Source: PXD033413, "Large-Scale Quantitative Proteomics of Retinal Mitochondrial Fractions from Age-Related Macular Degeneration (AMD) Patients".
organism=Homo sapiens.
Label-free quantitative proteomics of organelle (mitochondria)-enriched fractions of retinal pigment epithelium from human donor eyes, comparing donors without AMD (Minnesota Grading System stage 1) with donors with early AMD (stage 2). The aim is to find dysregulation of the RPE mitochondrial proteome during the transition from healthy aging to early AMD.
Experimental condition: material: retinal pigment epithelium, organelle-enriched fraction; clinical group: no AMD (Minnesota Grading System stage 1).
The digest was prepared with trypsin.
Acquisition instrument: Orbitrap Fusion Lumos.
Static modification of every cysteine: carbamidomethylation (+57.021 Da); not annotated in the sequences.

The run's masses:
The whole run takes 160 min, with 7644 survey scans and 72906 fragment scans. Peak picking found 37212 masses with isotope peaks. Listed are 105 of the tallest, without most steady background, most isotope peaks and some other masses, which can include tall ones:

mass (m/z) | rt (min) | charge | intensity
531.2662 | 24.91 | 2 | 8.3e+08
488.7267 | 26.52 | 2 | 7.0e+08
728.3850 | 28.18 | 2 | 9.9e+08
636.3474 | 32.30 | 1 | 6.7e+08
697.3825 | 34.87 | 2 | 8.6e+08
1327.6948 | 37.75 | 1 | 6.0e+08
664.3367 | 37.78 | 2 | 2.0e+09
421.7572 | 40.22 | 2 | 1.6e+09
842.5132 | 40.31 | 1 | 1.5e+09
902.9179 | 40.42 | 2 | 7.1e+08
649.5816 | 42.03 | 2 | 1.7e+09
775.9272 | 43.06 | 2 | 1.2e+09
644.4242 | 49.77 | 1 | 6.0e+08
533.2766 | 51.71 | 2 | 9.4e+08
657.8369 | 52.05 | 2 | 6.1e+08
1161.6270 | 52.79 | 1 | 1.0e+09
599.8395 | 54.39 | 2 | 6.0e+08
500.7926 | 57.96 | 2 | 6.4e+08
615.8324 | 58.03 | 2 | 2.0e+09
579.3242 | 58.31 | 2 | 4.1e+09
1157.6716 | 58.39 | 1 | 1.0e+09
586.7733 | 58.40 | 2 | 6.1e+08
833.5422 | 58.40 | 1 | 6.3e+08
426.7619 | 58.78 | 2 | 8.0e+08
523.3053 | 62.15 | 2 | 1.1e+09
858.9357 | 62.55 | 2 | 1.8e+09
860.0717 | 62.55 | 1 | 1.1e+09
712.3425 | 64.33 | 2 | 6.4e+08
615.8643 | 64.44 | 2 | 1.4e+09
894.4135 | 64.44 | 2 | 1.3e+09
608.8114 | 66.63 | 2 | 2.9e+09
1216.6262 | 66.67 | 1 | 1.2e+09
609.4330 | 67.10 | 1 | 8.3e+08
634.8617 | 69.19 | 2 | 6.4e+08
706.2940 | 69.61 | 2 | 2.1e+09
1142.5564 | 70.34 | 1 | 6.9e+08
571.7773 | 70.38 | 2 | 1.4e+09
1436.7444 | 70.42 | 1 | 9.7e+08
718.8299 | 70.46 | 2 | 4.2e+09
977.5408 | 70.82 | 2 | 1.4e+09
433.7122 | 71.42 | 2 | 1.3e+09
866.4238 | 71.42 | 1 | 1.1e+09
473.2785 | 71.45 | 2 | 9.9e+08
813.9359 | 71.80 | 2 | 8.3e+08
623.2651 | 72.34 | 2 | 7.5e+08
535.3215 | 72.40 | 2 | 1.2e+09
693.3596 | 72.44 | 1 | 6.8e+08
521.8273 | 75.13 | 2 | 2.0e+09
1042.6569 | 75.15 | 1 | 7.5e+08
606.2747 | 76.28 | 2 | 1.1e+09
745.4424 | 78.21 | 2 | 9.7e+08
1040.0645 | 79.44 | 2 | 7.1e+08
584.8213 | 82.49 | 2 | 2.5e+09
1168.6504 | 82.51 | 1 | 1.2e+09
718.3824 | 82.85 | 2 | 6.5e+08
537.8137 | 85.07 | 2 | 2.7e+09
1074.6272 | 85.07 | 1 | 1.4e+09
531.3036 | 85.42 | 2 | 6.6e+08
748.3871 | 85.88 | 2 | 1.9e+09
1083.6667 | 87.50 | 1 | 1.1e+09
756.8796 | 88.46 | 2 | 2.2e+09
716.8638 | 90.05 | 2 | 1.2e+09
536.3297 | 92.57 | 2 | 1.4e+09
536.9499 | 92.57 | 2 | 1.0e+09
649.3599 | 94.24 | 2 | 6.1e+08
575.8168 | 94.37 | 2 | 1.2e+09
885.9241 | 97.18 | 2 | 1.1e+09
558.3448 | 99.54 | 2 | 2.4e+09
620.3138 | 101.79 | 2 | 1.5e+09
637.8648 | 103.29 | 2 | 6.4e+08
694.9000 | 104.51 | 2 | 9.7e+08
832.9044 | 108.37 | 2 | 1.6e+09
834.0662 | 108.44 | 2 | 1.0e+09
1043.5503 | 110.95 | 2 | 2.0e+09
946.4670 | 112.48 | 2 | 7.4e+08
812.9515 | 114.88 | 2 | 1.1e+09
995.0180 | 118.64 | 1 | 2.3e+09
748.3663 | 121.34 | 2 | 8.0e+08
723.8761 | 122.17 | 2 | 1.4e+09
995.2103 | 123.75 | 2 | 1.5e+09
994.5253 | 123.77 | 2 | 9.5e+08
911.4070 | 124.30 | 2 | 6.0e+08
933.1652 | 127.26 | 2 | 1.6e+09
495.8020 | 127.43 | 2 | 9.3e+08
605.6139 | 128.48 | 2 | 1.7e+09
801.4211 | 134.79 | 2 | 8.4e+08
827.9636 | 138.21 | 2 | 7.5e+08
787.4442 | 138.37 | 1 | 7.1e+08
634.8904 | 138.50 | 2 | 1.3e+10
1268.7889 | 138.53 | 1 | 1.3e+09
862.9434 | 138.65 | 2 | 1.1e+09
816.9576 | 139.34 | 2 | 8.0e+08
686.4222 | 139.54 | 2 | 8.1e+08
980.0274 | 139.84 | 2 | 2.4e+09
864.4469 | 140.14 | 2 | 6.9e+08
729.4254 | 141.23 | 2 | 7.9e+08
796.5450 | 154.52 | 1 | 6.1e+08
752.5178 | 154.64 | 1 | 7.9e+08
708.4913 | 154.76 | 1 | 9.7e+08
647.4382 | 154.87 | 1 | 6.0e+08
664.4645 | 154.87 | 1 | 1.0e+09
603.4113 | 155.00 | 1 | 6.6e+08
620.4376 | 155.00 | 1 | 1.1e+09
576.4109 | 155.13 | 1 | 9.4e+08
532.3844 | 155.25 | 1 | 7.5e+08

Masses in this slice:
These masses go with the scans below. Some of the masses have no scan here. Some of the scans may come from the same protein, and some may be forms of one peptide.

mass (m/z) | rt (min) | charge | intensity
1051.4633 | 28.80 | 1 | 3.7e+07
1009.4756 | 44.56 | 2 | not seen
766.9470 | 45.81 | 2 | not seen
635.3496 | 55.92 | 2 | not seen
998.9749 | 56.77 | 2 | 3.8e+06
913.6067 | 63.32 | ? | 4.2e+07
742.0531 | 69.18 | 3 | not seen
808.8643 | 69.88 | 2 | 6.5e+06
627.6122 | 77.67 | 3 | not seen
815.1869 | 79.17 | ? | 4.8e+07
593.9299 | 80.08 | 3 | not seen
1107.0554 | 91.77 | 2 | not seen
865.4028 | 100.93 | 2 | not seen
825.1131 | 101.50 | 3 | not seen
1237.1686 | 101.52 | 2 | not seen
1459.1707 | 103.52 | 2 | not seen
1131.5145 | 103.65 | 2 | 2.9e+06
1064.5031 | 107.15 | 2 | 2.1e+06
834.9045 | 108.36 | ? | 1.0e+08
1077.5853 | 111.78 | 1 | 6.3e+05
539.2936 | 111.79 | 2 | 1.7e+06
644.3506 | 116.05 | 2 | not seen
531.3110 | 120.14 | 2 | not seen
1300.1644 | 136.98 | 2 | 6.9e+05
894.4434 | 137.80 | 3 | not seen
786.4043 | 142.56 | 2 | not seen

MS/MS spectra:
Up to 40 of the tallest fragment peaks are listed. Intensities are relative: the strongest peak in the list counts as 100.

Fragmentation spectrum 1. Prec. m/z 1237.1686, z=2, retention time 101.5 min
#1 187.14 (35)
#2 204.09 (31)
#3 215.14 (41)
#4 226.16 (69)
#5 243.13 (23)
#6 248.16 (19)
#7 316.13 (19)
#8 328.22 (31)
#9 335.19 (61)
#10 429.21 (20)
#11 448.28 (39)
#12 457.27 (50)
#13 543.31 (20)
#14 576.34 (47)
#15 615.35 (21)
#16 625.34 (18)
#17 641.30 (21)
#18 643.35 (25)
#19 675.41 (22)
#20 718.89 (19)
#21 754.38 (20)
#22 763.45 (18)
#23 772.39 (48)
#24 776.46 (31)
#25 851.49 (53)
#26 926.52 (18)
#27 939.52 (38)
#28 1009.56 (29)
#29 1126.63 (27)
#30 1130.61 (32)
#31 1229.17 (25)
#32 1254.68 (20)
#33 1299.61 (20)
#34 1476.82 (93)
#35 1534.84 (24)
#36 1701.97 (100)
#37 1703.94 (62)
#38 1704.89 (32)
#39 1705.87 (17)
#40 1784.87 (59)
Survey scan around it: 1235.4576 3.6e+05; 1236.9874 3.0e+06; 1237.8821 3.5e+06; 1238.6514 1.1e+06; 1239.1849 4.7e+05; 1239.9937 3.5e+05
Fragment ions: y(2) at 248.16 | y(3) at 335.19 | y(4) at 448.28 | y(5) at 576.34 | y(6) at 675.41 | y(7) at 776.46 | y(8) at 939.52 | y(13) at 1476.82 | y(15) at 1701.97 | y(15)++ at 851.49 | b(2) at 215.14 | b(3) at 328.22 | b(4) at 457.27 | b(5) at 643.35 | b(6) at 772.39 | b(13) at 1534.84 | b(5)-H2O at 625.34 | b(6)-H2O at 754.38 | a(2) at 187.14 | a(5) at 615.35 | int(PK) at 226.16 | int(LE) at 243.13 | int(EW) at 316.13 | int(LEW) at 429.21
Peptide candidates:
1) TILEWEPKPVNQVYTVQISTK (99%)
Protein: Tissue factor (F3, P13726)

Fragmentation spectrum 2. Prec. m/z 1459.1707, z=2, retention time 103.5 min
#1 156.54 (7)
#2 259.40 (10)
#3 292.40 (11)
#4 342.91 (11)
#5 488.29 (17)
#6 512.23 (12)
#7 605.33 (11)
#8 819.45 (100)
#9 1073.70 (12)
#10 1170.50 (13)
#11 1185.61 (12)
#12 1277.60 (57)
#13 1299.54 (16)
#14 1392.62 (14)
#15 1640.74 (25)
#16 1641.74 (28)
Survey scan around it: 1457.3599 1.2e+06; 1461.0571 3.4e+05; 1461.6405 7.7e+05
Fragment ions: y(4) at 488.29 | y(7) at 819.45 | y(11) at 1277.60 | y(12) at 1392.62 | b(5) at 512.23 | b(11) at 1170.50 | b(12) at 1299.54 | b(15) at 1640.74 | b(15) iso1 at 1641.74
Peptide candidates:
1) VGHMSSVELDDELLDPDMDPPHPFPK (90%)
Protein: H(+)/Cl(-) exchange transporter 7 (CLCN7, P51798)

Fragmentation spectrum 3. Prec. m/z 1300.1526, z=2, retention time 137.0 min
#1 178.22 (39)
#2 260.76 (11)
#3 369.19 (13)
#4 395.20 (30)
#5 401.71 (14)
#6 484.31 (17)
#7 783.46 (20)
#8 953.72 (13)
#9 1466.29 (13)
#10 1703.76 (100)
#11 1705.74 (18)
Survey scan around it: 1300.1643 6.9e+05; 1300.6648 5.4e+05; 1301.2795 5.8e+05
Fragment ions: y(3) at 395.20 | y(15) at 1703.76 | b(5) at 484.31 | b(8) at 783.46
Peptide candidates:
1) VLLSAIEGIPGSDYVNANYIDGYR (60%)
2) none of these (40%)
Protein: Receptor-type tyrosine-protein phosphatase delta (PTPRD, P23468), if the peptide is right

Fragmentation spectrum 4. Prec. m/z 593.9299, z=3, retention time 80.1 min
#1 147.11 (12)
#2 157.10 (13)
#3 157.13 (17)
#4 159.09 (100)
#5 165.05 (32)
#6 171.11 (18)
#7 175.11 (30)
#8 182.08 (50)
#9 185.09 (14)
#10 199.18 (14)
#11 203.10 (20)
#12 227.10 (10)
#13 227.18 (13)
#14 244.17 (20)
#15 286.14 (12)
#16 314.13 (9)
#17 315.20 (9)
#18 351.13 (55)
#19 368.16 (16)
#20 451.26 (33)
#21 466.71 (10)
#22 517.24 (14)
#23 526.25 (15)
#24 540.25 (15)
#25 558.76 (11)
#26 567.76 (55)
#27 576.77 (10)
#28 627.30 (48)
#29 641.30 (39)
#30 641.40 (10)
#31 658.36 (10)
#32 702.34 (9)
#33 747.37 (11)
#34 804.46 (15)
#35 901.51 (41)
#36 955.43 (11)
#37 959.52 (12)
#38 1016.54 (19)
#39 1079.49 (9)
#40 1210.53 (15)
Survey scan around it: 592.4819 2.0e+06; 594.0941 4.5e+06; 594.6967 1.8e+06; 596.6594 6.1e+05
Fragment ions: y(1) at 182.08 | y(2) at 368.16 | b(2) at 203.10 | b(11)++ at 567.76 | b(12)++ at 641.30 | b(2)-H2O at 185.09 | b(3)-H2O at 314.13 | b(6)-H2O at 627.30 | b(11)-H2O++ at 558.76 | a(2) at 175.11 | imm W at 159.09
Peptide candidates:
1) TTEEALHASHGFMWY (90%)
Protein: NADH dehydrogenase [ubiquinone] 1 alpha subcomplex subunit 13 (NDUFA13, Q9P0J0)

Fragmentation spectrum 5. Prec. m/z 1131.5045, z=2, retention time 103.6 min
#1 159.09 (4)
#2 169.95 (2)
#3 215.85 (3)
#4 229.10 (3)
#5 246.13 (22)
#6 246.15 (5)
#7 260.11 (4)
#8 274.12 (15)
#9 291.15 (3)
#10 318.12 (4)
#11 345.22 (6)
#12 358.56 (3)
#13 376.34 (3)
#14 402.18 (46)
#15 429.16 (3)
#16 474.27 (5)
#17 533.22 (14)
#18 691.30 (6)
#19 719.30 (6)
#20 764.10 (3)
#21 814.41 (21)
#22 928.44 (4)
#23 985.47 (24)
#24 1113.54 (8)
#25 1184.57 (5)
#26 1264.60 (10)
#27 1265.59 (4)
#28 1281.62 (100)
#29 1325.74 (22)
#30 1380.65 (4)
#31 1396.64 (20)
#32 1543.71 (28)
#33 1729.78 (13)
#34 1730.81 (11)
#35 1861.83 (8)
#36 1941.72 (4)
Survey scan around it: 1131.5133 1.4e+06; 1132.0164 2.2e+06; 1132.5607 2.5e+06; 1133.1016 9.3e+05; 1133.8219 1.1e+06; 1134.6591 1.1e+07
Fragment ions: y(2) at 246.15 | y(3) at 345.22 | y(4) at 474.27 | y(7) at 814.41 | y(8) at 928.44 | y(9) at 985.47 | y(10) at 1113.54 | y(11) at 1184.57 | y(12) at 1281.62 | y(13) at 1396.64 | y(14) at 1543.71 | y(15) at 1729.78 | b(2) at 274.12 | b(3) at 402.18 | b(4) at 533.22 | b(5) at 719.30 | y(12)-NH3 at 1264.60 | a(2) at 246.13 | a(5) at 691.30 | int(QM) at 260.11 | imm W at 159.09
Peptide candidates:
1) CIQMWFDPAQGNPNEEVAR (99%)
Protein: Folate receptor alpha (FOLR1, P15328)

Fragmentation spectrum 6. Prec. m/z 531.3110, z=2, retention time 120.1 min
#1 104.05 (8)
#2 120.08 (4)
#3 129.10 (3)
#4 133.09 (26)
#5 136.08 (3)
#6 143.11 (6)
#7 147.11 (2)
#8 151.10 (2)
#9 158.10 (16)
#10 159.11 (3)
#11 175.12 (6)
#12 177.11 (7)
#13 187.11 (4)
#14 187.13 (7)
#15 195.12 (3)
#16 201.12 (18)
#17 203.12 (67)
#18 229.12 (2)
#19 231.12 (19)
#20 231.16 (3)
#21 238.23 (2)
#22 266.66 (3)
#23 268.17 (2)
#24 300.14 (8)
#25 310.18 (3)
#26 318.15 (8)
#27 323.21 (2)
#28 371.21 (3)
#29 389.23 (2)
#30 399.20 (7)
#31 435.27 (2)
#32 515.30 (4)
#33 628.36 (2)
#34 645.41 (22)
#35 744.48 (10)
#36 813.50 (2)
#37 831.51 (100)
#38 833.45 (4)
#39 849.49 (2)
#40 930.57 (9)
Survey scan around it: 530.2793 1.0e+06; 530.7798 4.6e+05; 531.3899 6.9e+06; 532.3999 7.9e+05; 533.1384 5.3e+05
Fragment ions: y(1) at 175.12 | y(3) at 435.27 | y(4)++ at 266.66 | y(5) at 645.41 | y(5)++ at 323.21 | y(6) at 744.48 | y(7) at 831.51 | y(8) at 930.57 | b(2) at 231.12 | b(3) at 318.15 | y(4)-NH3 at 515.30 | y(7)-H2O at 813.50 | b(3)-H2O at 300.14 | b(4)-H2O at 399.20 | a(2) at 203.12 | int(VS-CO) at 159.11 | int(VS) at 187.11 | imm M at 104.05 | imm F at 120.08
Peptide candidates:
1) MVSVLPIFR (99%)
Protein: NHL repeat-containing protein 2 (NHLRC2, Q8NBF2)

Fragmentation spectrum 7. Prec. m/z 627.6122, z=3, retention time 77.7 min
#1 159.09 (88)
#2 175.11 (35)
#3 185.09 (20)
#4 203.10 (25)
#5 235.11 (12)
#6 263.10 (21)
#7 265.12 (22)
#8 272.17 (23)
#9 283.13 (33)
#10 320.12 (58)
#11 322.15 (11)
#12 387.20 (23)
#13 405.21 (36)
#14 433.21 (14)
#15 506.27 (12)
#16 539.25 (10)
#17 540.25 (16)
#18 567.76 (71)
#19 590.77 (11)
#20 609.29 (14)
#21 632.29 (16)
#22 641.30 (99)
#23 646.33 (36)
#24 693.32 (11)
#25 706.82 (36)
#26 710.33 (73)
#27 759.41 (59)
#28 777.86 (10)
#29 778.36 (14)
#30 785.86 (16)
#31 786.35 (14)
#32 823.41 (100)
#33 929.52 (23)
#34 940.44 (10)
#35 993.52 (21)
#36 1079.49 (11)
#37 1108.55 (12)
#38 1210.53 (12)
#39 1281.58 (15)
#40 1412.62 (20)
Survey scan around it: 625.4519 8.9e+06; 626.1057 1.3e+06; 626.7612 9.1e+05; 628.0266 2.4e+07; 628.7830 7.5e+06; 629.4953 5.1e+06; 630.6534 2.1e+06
Against scan 4, the neutral mass is about 101.05 Da heavier. The peaks in common include that scan's b(2), b(11)++ and b(12)++. Moved by the same mass: scan 4's y(1) to 283.13 (y(2) here).
Fragment ions: y(2) at 283.13 | b(2) at 203.10 | b(9) at 940.44 | b(10)++ at 539.25 | b(11)++ at 567.76 | b(12) at 1281.58 | b(12)++ at 641.30 | b(13) at 1412.62 | b(13)++ at 706.82 | y(2)-H2O at 265.12 | b(2)-H2O at 185.09 | b(12)-H2O++ at 632.29 | a(2) at 175.11 | imm W at 159.09
Peptide candidates:
1) TTEEALHASHGFMWYT (90%)
Protein: NADH dehydrogenase [ubiquinone] 1 alpha subcomplex subunit 13 (NDUFA13, Q9P0J0)
Apparently also in the isolation window: FDGILGM[Oxidation]AYPR, 2+, precursor 628.31. Ions: b(2) at 263.10 | y(2) at 272.17 | b(3) at 320.12 | b(4) at 433.21 | y(4) at 506.27 | y(6) at 710.33 | y(7) at 823.41 | y(9) at 993.52 | y(10) at 1108.55

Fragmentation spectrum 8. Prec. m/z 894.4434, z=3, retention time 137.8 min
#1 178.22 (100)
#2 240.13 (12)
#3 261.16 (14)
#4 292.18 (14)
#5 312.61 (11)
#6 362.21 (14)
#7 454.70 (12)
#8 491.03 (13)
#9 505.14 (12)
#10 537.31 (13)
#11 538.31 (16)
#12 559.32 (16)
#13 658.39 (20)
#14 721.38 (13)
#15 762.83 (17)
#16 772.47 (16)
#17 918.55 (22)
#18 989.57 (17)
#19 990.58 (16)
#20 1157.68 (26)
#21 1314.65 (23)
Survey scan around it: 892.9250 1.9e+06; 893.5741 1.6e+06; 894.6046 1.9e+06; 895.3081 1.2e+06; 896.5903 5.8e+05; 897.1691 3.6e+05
Fragment ions: y(5) at 559.32 | y(6) at 658.39 | y(8) at 918.55 | y(9) at 989.57 | y(11) at 1157.68 | int(PAA) at 240.13
Peptide candidates:
1) FPSSLTSSLCTDNNPAAFLVNQAVK (60%)
2) none of these (40%)
Protein: Tectonic-1 (TCTN1, Q2MV58), if the peptide is right

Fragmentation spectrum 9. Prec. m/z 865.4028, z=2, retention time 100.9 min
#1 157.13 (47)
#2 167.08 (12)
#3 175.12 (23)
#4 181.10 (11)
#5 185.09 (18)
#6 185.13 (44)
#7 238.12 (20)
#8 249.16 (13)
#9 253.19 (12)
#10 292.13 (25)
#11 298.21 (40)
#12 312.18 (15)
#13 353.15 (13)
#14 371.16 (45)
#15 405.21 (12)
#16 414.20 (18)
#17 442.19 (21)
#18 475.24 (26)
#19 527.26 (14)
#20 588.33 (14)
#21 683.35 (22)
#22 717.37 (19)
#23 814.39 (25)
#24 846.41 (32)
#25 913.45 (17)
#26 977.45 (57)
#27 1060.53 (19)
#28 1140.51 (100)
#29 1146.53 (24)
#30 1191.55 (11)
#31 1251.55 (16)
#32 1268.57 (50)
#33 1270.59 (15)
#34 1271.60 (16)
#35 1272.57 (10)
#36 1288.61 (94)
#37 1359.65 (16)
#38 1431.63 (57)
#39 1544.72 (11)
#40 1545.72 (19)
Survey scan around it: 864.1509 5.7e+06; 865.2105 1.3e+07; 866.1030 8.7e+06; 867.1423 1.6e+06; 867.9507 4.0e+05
Fragment ions: y(4) at 527.26 | y(6) at 683.35 | y(7) at 814.39 | y(8) at 913.45 | y(9) at 1060.53 | y(11) at 1288.61 | y(12) at 1359.65 | y(14) at 1545.72 | b(2) at 185.09 | b(4) at 371.16 | b(5) at 442.19 | y(11)-H2O at 1270.59 | y(11)-NH3 at 1271.60 | b(2)-H2O at 167.08 | b(3)-H2O at 238.12 | b(4)-H2O at 353.15 | a(5) at 414.20 | int(PMFV) at 475.24
Peptide candidates:
1) PSADAPMFVMGVNHEK (99%)
Protein: Glyceraldehyde-3-phosphate dehydrogenase (GAPDH, P04406)

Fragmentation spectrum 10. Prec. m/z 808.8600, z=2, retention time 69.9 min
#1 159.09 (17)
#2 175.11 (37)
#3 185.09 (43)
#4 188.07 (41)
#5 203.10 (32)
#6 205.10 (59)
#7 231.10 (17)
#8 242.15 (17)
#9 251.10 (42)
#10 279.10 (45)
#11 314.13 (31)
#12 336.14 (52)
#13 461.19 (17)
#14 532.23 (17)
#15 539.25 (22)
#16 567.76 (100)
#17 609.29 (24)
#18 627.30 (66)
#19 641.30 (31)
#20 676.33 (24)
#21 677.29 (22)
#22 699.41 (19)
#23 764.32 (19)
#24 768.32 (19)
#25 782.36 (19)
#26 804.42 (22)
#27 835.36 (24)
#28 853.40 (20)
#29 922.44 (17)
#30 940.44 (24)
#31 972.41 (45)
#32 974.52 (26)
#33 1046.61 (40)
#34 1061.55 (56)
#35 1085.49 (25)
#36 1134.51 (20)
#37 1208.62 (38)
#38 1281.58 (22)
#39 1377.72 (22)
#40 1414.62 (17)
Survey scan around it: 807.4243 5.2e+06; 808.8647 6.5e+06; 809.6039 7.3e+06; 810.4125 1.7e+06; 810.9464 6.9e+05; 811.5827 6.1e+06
Compared with scan 4, this peptide measures about 163.06 Da lighter. The peaks in common include that scan's b(2), b(11)++ and b(12)++. Moved by the same mass: scan 4's y(2) to 205.10 (y(1) here).
Fragment ions: y(1) at 205.10 | y(2) at 336.14 | y(5) at 677.29 | y(6) at 764.32 | y(7) at 835.36 | y(8) at 972.41 | y(9) at 1085.49 | y(12) at 1414.62 | b(2) at 203.10 | b(4) at 461.19 | b(5) at 532.23 | b(7) at 782.36 | b(8) at 853.40 | b(9) at 940.44 | b(10)++ at 539.25 | b(11) at 1134.51 | b(11)++ at 567.76 | b(12) at 1281.58 | b(12)++ at 641.30 | b(2)-H2O at 185.09 | b(3)-H2O at 314.13 | b(6)-H2O at 627.30 | b(9)-H2O at 922.44 | a(2) at 175.11 | int(TE) at 231.10 | imm W at 159.09
Peptide candidates:
1) TTEEALHASHGFMW (99%)
Protein: NADH dehydrogenase [ubiquinone] 1 alpha subcomplex subunit 13 (NDUFA13, Q9P0J0)

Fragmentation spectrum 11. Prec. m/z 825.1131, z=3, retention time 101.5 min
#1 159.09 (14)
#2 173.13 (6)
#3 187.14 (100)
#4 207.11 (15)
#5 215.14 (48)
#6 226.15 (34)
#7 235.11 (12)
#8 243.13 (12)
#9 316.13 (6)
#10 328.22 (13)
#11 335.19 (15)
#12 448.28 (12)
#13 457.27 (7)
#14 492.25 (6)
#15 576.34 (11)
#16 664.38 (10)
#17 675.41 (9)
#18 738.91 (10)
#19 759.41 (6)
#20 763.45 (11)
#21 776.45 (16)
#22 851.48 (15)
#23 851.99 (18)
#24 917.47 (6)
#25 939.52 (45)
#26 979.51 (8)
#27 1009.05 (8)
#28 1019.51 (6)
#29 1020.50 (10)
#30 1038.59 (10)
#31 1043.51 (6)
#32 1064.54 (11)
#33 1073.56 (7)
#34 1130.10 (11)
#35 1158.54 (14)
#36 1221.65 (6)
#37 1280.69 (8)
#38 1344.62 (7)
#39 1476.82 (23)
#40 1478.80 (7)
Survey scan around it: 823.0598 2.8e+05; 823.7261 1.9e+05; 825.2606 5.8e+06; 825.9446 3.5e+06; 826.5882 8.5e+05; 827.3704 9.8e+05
The same neutral mass as scan 1, in a different charge state and at about the same time. Shared peaks include that scan's y(3), y(4), y(5), y(6), y(7), y(8), y(13) and y(15)++.
Fragment ions: y(3) at 335.19 | y(4) at 448.28 | y(5) at 576.34 | y(6) at 675.41 | y(7) at 776.45 | y(8) at 939.52 | y(9) at 1038.59 | y(11) at 1280.69 | y(13) at 1476.82 | y(13)++ at 738.91 | y(15)++ at 851.48 | y(17)++ at 1009.05 | y(18)++ at 1073.56 | y(19)++ at 1130.10 | b(2) at 215.14 | b(3) at 328.22 | b(4) at 457.27 | b(13)-NH3++ at 759.41 | a(2) at 187.14 | int(PK) at 226.15 | int(LE) at 243.13 | int(EW) at 316.13 | int(QVYT) at 492.25 | int(PKPVNQ) at 664.38 | imm W at 159.09 | y(15)++ iso1 at 851.99
Peptide candidates:
1) TILEWEPKPVNQVYTVQISTK (99%)
Protein: Tissue factor (F3, P13726)

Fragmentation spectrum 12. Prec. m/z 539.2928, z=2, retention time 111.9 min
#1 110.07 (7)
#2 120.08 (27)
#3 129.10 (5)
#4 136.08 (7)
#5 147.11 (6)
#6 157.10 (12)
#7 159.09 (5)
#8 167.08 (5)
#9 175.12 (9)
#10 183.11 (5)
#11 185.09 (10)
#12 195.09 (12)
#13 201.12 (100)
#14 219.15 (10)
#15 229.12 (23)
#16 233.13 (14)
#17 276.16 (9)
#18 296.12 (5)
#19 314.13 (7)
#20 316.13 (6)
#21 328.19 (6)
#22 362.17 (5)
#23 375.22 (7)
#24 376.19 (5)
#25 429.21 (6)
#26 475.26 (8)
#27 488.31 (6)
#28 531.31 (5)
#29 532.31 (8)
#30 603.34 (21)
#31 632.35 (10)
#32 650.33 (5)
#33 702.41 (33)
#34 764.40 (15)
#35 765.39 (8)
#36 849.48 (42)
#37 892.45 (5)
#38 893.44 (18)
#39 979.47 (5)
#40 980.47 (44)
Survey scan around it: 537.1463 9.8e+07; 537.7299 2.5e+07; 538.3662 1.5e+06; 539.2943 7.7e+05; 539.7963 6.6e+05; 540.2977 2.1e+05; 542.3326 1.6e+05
Fragment ions: y(1) at 147.11 | y(2) at 276.16 | y(3) at 375.22 | y(4) at 488.31 | y(5) at 603.34 | y(6) at 702.41 | y(7) at 849.48 | b(2) at 229.12 | b(3) at 376.19 | b(4) at 475.26 | y(1)-H2O at 129.10 | a(2) at 201.12 | int(VDL) at 328.19 | int(FVD) at 362.17 | imm F at 120.08
Peptide candidates:
1) DLFVDLVEK (99%)
Protein: Acidic fibroblast growth factor intracellular-binding protein (FIBP, O43427)

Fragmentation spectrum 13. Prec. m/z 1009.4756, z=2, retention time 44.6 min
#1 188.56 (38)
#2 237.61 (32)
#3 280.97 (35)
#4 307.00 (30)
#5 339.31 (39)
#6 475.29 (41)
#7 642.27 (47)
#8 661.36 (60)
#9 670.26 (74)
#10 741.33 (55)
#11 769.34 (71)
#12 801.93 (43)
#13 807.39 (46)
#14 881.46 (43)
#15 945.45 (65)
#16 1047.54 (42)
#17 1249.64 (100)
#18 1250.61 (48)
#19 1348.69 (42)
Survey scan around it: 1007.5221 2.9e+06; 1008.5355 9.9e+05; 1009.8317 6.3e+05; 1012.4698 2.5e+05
Fragment ions: y(4) at 475.29 | y(6) at 661.36 | y(10) at 1047.54 | y(12) at 1249.64 | y(13) at 1348.69 | b(6) at 670.26 | b(7) at 769.34
Peptide candidates:
1) LDGSCHVTTASLDGETNLK (90%)
Protein: Phospholipid-transporting ATPase IF (ATP11B, Q9Y2G3)

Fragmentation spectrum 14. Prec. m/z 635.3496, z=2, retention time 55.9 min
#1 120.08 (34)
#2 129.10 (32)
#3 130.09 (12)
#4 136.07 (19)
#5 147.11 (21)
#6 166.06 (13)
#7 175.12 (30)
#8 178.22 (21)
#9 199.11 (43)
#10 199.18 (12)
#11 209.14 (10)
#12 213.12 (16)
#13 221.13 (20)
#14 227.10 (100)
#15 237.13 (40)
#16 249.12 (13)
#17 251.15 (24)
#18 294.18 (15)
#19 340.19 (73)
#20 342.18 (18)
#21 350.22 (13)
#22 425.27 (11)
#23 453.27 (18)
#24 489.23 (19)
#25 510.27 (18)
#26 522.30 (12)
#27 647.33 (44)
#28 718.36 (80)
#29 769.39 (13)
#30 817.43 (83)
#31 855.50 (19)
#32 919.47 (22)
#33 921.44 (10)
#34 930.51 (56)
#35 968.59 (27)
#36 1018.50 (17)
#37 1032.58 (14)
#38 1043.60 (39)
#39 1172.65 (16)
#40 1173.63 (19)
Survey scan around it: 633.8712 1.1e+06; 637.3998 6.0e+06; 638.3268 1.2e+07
Fragment ions: y(1) at 175.12 | y(4) at 510.27 | y(5) at 647.33 | y(6) at 718.36 | y(7) at 817.43 | y(8) at 930.51 | y(9) at 1043.60 | y(9)++ at 522.30 | y(10) at 1172.65 | b(2) at 227.10 | b(3) at 340.19 | b(4) at 453.27 | a(2) at 199.11 | a(4) at 425.27 | imm Y at 136.07
Peptide candidates:
1) PELLVAHAYTR (99%)
Protein: Heme oxygenase 2 (HMOX2, P30519) (or a close relative)

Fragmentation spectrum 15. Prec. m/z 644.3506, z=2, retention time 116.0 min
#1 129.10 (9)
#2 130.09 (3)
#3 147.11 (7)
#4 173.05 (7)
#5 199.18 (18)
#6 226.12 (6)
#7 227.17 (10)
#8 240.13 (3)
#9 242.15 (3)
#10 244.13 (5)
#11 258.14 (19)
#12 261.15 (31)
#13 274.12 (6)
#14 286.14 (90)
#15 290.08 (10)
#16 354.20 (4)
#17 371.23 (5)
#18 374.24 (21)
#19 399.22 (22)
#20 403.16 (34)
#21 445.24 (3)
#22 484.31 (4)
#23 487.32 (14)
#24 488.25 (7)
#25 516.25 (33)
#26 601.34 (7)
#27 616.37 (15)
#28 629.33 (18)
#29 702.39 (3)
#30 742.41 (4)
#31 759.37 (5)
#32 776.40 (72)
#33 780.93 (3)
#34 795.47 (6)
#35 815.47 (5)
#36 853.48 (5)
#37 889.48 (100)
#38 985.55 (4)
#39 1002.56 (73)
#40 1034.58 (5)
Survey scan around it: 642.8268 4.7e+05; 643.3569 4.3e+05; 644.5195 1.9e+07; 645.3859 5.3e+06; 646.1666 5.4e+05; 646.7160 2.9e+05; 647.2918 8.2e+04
Fragment ions: y(1) at 147.11 | y(2) at 261.15 | y(3) at 374.24 | y(4) at 487.32 | y(5) at 616.37 | y(6) at 776.40 | y(7) at 889.48 | y(7)++ at 445.24 | y(8) at 1002.56 | b(2) at 173.05 | b(3) at 286.14 | b(4) at 399.22 | y(1)-H2O at 129.10 | y(1)-NH3 at 130.09 | y(2)-NH3 at 244.13 | y(6)-NH3 at 759.37 | a(3) at 258.14 | a(4) at 371.23 | int(II-CO) at 199.18 | int(II) at 227.17 | int(LC) at 274.12 | int(CE) at 290.08 | int(LCE) at 403.16 | int(ILCE) at 516.25
Peptide candidates:
1) DGIILCELINK (99%)
Protein: Calponin-3 (CNN3, Q15417)

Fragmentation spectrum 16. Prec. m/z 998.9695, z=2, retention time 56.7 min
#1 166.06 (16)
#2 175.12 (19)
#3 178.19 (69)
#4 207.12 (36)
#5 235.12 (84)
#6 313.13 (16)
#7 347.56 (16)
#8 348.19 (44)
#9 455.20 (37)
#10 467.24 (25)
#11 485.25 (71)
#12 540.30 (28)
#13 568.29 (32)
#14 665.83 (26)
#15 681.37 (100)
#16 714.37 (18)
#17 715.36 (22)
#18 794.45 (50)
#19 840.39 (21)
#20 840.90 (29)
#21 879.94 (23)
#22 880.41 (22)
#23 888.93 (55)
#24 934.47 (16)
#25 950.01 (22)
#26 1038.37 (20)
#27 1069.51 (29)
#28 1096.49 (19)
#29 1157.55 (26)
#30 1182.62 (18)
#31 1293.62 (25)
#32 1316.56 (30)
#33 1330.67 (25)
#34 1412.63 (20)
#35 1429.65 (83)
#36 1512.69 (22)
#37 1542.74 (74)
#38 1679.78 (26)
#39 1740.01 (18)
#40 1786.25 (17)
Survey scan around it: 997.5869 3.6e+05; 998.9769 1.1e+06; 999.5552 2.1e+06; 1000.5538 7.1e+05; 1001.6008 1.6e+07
Fragment ions: y(3) at 348.19 | y(4) at 485.25 | y(6) at 681.37 | y(7) at 794.45 | y(9) at 1069.51 | y(12) at 1429.65 | y(13) at 1542.74 | y(14) at 1679.78 | y(14)++ at 840.39 | y(15)++ at 888.93 | b(4) at 455.20 | b(5) at 568.29 | b(11) at 1316.56 | b(13) at 1512.69 | y(4)-H2O at 467.24 | y(12)-NH3 at 1412.63 | y(15)-NH3++ at 880.41 | int(PH-CO) at 207.12 | int(PH) at 235.12 | y(14)++ iso1 at 840.90
Peptide candidates:
1) GYPHLCSICDLPVHSNK (99%)
Protein: Matrin-3 (MATR3, P43243)

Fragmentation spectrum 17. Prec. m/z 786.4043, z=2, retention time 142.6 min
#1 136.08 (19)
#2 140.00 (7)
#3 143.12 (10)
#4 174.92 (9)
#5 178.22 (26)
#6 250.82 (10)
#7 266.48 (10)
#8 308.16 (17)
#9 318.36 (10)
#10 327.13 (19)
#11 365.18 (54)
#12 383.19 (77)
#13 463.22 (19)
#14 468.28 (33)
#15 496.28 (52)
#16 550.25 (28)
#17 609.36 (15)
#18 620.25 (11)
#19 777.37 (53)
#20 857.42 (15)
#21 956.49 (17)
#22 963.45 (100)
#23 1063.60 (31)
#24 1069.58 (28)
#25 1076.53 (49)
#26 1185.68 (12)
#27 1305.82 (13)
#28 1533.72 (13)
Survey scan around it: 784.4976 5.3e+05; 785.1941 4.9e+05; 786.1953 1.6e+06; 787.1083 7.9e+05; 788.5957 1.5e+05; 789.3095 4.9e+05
Fragment ions: y(4) at 463.22 | y(5) at 550.25 | y(7) at 777.37 | y(8) at 963.45 | y(9) at 1076.53 | b(4) at 383.19 | b(5) at 496.28 | b(6) at 609.36 | b(3)-H2O at 308.16 | b(4)-H2O at 365.18 | a(5) at 468.28
Peptide candidates:
1) [Gln->pyro-Glu]-QITGLLWNLSSNDK (90%)
Protein: a variant or close relative of Plakophilin-2 (PKP2, Q99959)

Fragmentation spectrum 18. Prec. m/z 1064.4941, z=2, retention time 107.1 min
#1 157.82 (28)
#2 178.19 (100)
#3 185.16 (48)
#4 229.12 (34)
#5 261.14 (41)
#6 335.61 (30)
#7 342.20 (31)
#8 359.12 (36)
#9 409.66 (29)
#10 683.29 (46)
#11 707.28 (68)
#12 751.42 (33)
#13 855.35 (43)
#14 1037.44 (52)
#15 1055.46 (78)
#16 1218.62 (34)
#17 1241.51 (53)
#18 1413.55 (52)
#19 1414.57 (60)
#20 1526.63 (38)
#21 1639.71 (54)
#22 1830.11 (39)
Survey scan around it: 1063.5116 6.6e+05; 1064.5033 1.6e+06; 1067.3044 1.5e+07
Fragment ions: y(2) at 261.14 | b(6) at 683.29 | b(8) at 855.35 | b(10) at 1055.46 | b(12) at 1241.51 | b(14) at 1413.55 | b(14)++ at 707.28 | b(15) at 1526.63 | b(16) at 1639.71 | b(10)-H2O at 1037.44 | int(DLL) at 342.20
Peptide candidates:
1) SVHCQAGDTVGEGDLLVELE (90%)
Protein: Propionyl-CoA carboxylase alpha chain, mitochondrial (PCCA, P05165)

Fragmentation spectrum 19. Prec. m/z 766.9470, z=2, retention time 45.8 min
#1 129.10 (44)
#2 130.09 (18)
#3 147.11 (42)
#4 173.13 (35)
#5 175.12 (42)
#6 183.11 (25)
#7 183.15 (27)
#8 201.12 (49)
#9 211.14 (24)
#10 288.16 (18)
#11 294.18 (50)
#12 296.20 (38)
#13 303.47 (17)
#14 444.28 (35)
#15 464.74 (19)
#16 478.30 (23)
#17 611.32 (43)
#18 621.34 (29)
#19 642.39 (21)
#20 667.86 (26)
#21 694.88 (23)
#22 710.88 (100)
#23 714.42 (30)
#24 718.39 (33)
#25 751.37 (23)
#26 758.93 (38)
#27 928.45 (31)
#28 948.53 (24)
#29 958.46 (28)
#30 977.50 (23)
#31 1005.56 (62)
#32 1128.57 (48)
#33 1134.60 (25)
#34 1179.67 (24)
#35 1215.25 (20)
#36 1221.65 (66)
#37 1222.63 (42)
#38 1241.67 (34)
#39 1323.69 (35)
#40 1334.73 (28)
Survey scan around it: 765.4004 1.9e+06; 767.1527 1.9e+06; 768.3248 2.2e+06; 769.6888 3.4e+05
Fragment ions: none
Peptide candidates: not identified
Some peaks fit a peptide that may have been co-isolated: VTLSEGPHHVALFK, 2+, precursor 767.92. Ions: y(1) at 147.11 | b(2) at 201.12 | y(2) at 294.18 | y(4) at 478.30 | y(9) at 1005.56 | b(11) at 1128.57 | y(10) at 1134.60 | b(12) at 1241.67 | y(12) at 1334.73

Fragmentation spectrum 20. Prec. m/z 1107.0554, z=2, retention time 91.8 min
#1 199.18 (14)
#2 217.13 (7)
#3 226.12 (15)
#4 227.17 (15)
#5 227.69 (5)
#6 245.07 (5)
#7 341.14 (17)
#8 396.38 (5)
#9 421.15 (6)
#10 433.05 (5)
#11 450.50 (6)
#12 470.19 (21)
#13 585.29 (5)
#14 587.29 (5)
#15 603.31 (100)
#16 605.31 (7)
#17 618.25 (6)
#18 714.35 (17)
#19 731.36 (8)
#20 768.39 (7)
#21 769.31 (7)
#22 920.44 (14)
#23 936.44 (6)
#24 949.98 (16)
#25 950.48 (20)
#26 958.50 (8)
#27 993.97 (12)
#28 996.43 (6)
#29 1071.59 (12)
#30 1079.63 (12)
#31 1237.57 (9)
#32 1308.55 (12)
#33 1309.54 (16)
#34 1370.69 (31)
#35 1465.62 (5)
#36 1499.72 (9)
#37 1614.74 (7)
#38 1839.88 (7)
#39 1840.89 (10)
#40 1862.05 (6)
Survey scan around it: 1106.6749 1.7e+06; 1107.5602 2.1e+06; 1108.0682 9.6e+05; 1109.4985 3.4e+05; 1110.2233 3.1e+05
Fragment ions: y(6) at 603.31 | y(7) at 731.36 | y(9) at 958.50 | y(10) at 1071.59 | y(13) at 1370.69 | y(14) at 1499.72 | y(15) at 1614.74 | y(17) at 1839.88 | y(17)++ at 920.44 | y(18)++ at 993.97 | b(2) at 227.17 | y(6)-H2O at 585.29 | y(7)-NH3 at 714.35 | a(2) at 199.18 | int(PQ) at 226.12 | int(DE) at 245.07 | int(PQD) at 341.14 | int(PQDE) at 470.19 | y(17) iso1 at 1840.89
Peptide candidates:
1) IIFPQDEPSDLNLQPGNSTK (90%)
Protein: Transient receptor potential cation channel subfamily M member 7 (TRPM7, Q96QT4)

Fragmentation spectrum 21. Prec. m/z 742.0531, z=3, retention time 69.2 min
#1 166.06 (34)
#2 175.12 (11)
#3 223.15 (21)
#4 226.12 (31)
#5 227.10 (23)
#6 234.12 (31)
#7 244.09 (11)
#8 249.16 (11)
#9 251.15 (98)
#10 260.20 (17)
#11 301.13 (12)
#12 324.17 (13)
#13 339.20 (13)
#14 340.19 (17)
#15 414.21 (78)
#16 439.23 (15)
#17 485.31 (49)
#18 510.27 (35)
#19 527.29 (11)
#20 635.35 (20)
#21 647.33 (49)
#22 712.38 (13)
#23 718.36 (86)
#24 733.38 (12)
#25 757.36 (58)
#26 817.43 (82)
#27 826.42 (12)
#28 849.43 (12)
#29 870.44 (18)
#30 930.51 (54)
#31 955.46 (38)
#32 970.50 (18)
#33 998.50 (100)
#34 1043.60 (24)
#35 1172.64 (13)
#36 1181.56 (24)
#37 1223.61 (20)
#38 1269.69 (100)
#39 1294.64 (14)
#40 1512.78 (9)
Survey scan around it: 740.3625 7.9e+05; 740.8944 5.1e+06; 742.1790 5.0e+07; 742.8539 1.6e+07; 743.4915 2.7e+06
Compared with scan 14, this peptide measures about 954.45 Da heavier. The peaks in common include scan 14's y(1), y(4), y(5), y(6), y(7), y(8), y(9) and y(10). Shifted by that mass: scan 14's b(2) to 1181.56 (b(10) here), b(3) to 1294.64 (b(11) here).
Fragment ions: y(1) at 175.12 | y(3) at 439.23 | y(4) at 510.27 | y(5) at 647.33 | y(5)++ at 324.17 | y(6) at 718.36 | y(7) at 817.43 | y(8) at 930.51 | y(9) at 1043.60 | y(10) at 1172.64 | y(11) at 1269.69 | y(11)++ at 635.35 | y(13) at 1512.78 | y(15)++ at 849.43 | b(2) at 251.15 | b(3) at 414.21 | b(4) at 527.29 | b(6) at 712.38 | b(7) at 826.42 | b(8) at 955.46 | b(10) at 1181.56 | b(11) at 1294.64 | a(2) at 223.15 | int(EP) at 227.10 | int(NE) at 244.09 | int(HY) at 301.13 | int(PEL) at 340.19
Peptide candidates:
1) IHYIGQNEPELLVAHAYTR (99%)
Protein: Heme oxygenase 2 (HMOX2, P30519)
Apparently also in the isolation window: RWEVADLQPQLK, 2+, precursor 741.90. Ions: y(2) at 260.20 | y(4) at 485.31 | b(6) at 757.36 | b(7) at 870.44 | b(8) at 998.50 | b(10) at 1223.61

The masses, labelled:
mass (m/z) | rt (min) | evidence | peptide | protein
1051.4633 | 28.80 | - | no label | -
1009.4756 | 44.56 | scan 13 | LDGSCHVTTASLDGETNLK | ATP11B
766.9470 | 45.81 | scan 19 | no label | -
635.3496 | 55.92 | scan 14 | PELLVAHAYTR | HMOX2 (or a close relative)
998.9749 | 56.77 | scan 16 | GYPHLCSICDLPVHSNK | MATR3
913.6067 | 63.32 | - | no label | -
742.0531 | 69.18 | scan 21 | IHYIGQNEPELLVAHAYTR | HMOX2
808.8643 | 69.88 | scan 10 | TTEEALHASHGFMW | NDUFA13
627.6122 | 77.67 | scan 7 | TTEEALHASHGFMWYT | NDUFA13
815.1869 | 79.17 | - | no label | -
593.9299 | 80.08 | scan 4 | TTEEALHASHGFMWY | NDUFA13
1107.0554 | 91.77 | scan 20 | IIFPQDEPSDLNLQPGNSTK | TRPM7
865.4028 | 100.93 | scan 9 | PSADAPMFVMGVNHEK | GAPDH
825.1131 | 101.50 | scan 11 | TILEWEPKPVNQVYTVQISTK | F3
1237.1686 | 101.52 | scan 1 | TILEWEPKPVNQVYTVQISTK | F3
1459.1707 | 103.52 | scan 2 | VGHMSSVELDDELLDPDMDPPHPFPK | CLCN7
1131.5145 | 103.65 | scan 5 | CIQMWFDPAQGNPNEEVAR | FOLR1
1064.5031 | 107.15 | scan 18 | SVHCQAGDTVGEGDLLVELE | PCCA
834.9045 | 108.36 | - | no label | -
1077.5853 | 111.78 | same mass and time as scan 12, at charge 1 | DLFVDLVEK | FIBP
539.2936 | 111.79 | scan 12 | DLFVDLVEK | FIBP
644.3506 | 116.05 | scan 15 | DGIILCELINK | CNN3
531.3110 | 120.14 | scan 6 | MVSVLPIFR | NHLRC2
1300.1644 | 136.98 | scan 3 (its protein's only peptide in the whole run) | VLLSAIEGIPGSDYVNANYIDGYR (uncertain) | PTPRD, if the peptide is right (rests on one peptide)
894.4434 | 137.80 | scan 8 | FPSSLTSSLCTDNNPAAFLVNQAVK (uncertain) | TCTN1, if the peptide is right
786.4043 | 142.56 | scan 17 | [Gln->pyro-Glu]-QITGLLWNLSSNDK | a variant or close relative of PKP2

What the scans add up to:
- Scans 4, 7 and 10: 3 peptides of NADH dehydrogenase [ubiquinone] 1 alpha subcomplex subunit 13 (NDUFA13, Q9P0J0). These scans cover residues 129-144 of its 144 residues.
- Scans 14 and 21: 2 peptides of Heme oxygenase 2 (HMOX2, P30519). These scans cover residues 138-156 of its 316 residues. 1 of the peptides could also come from a close relative.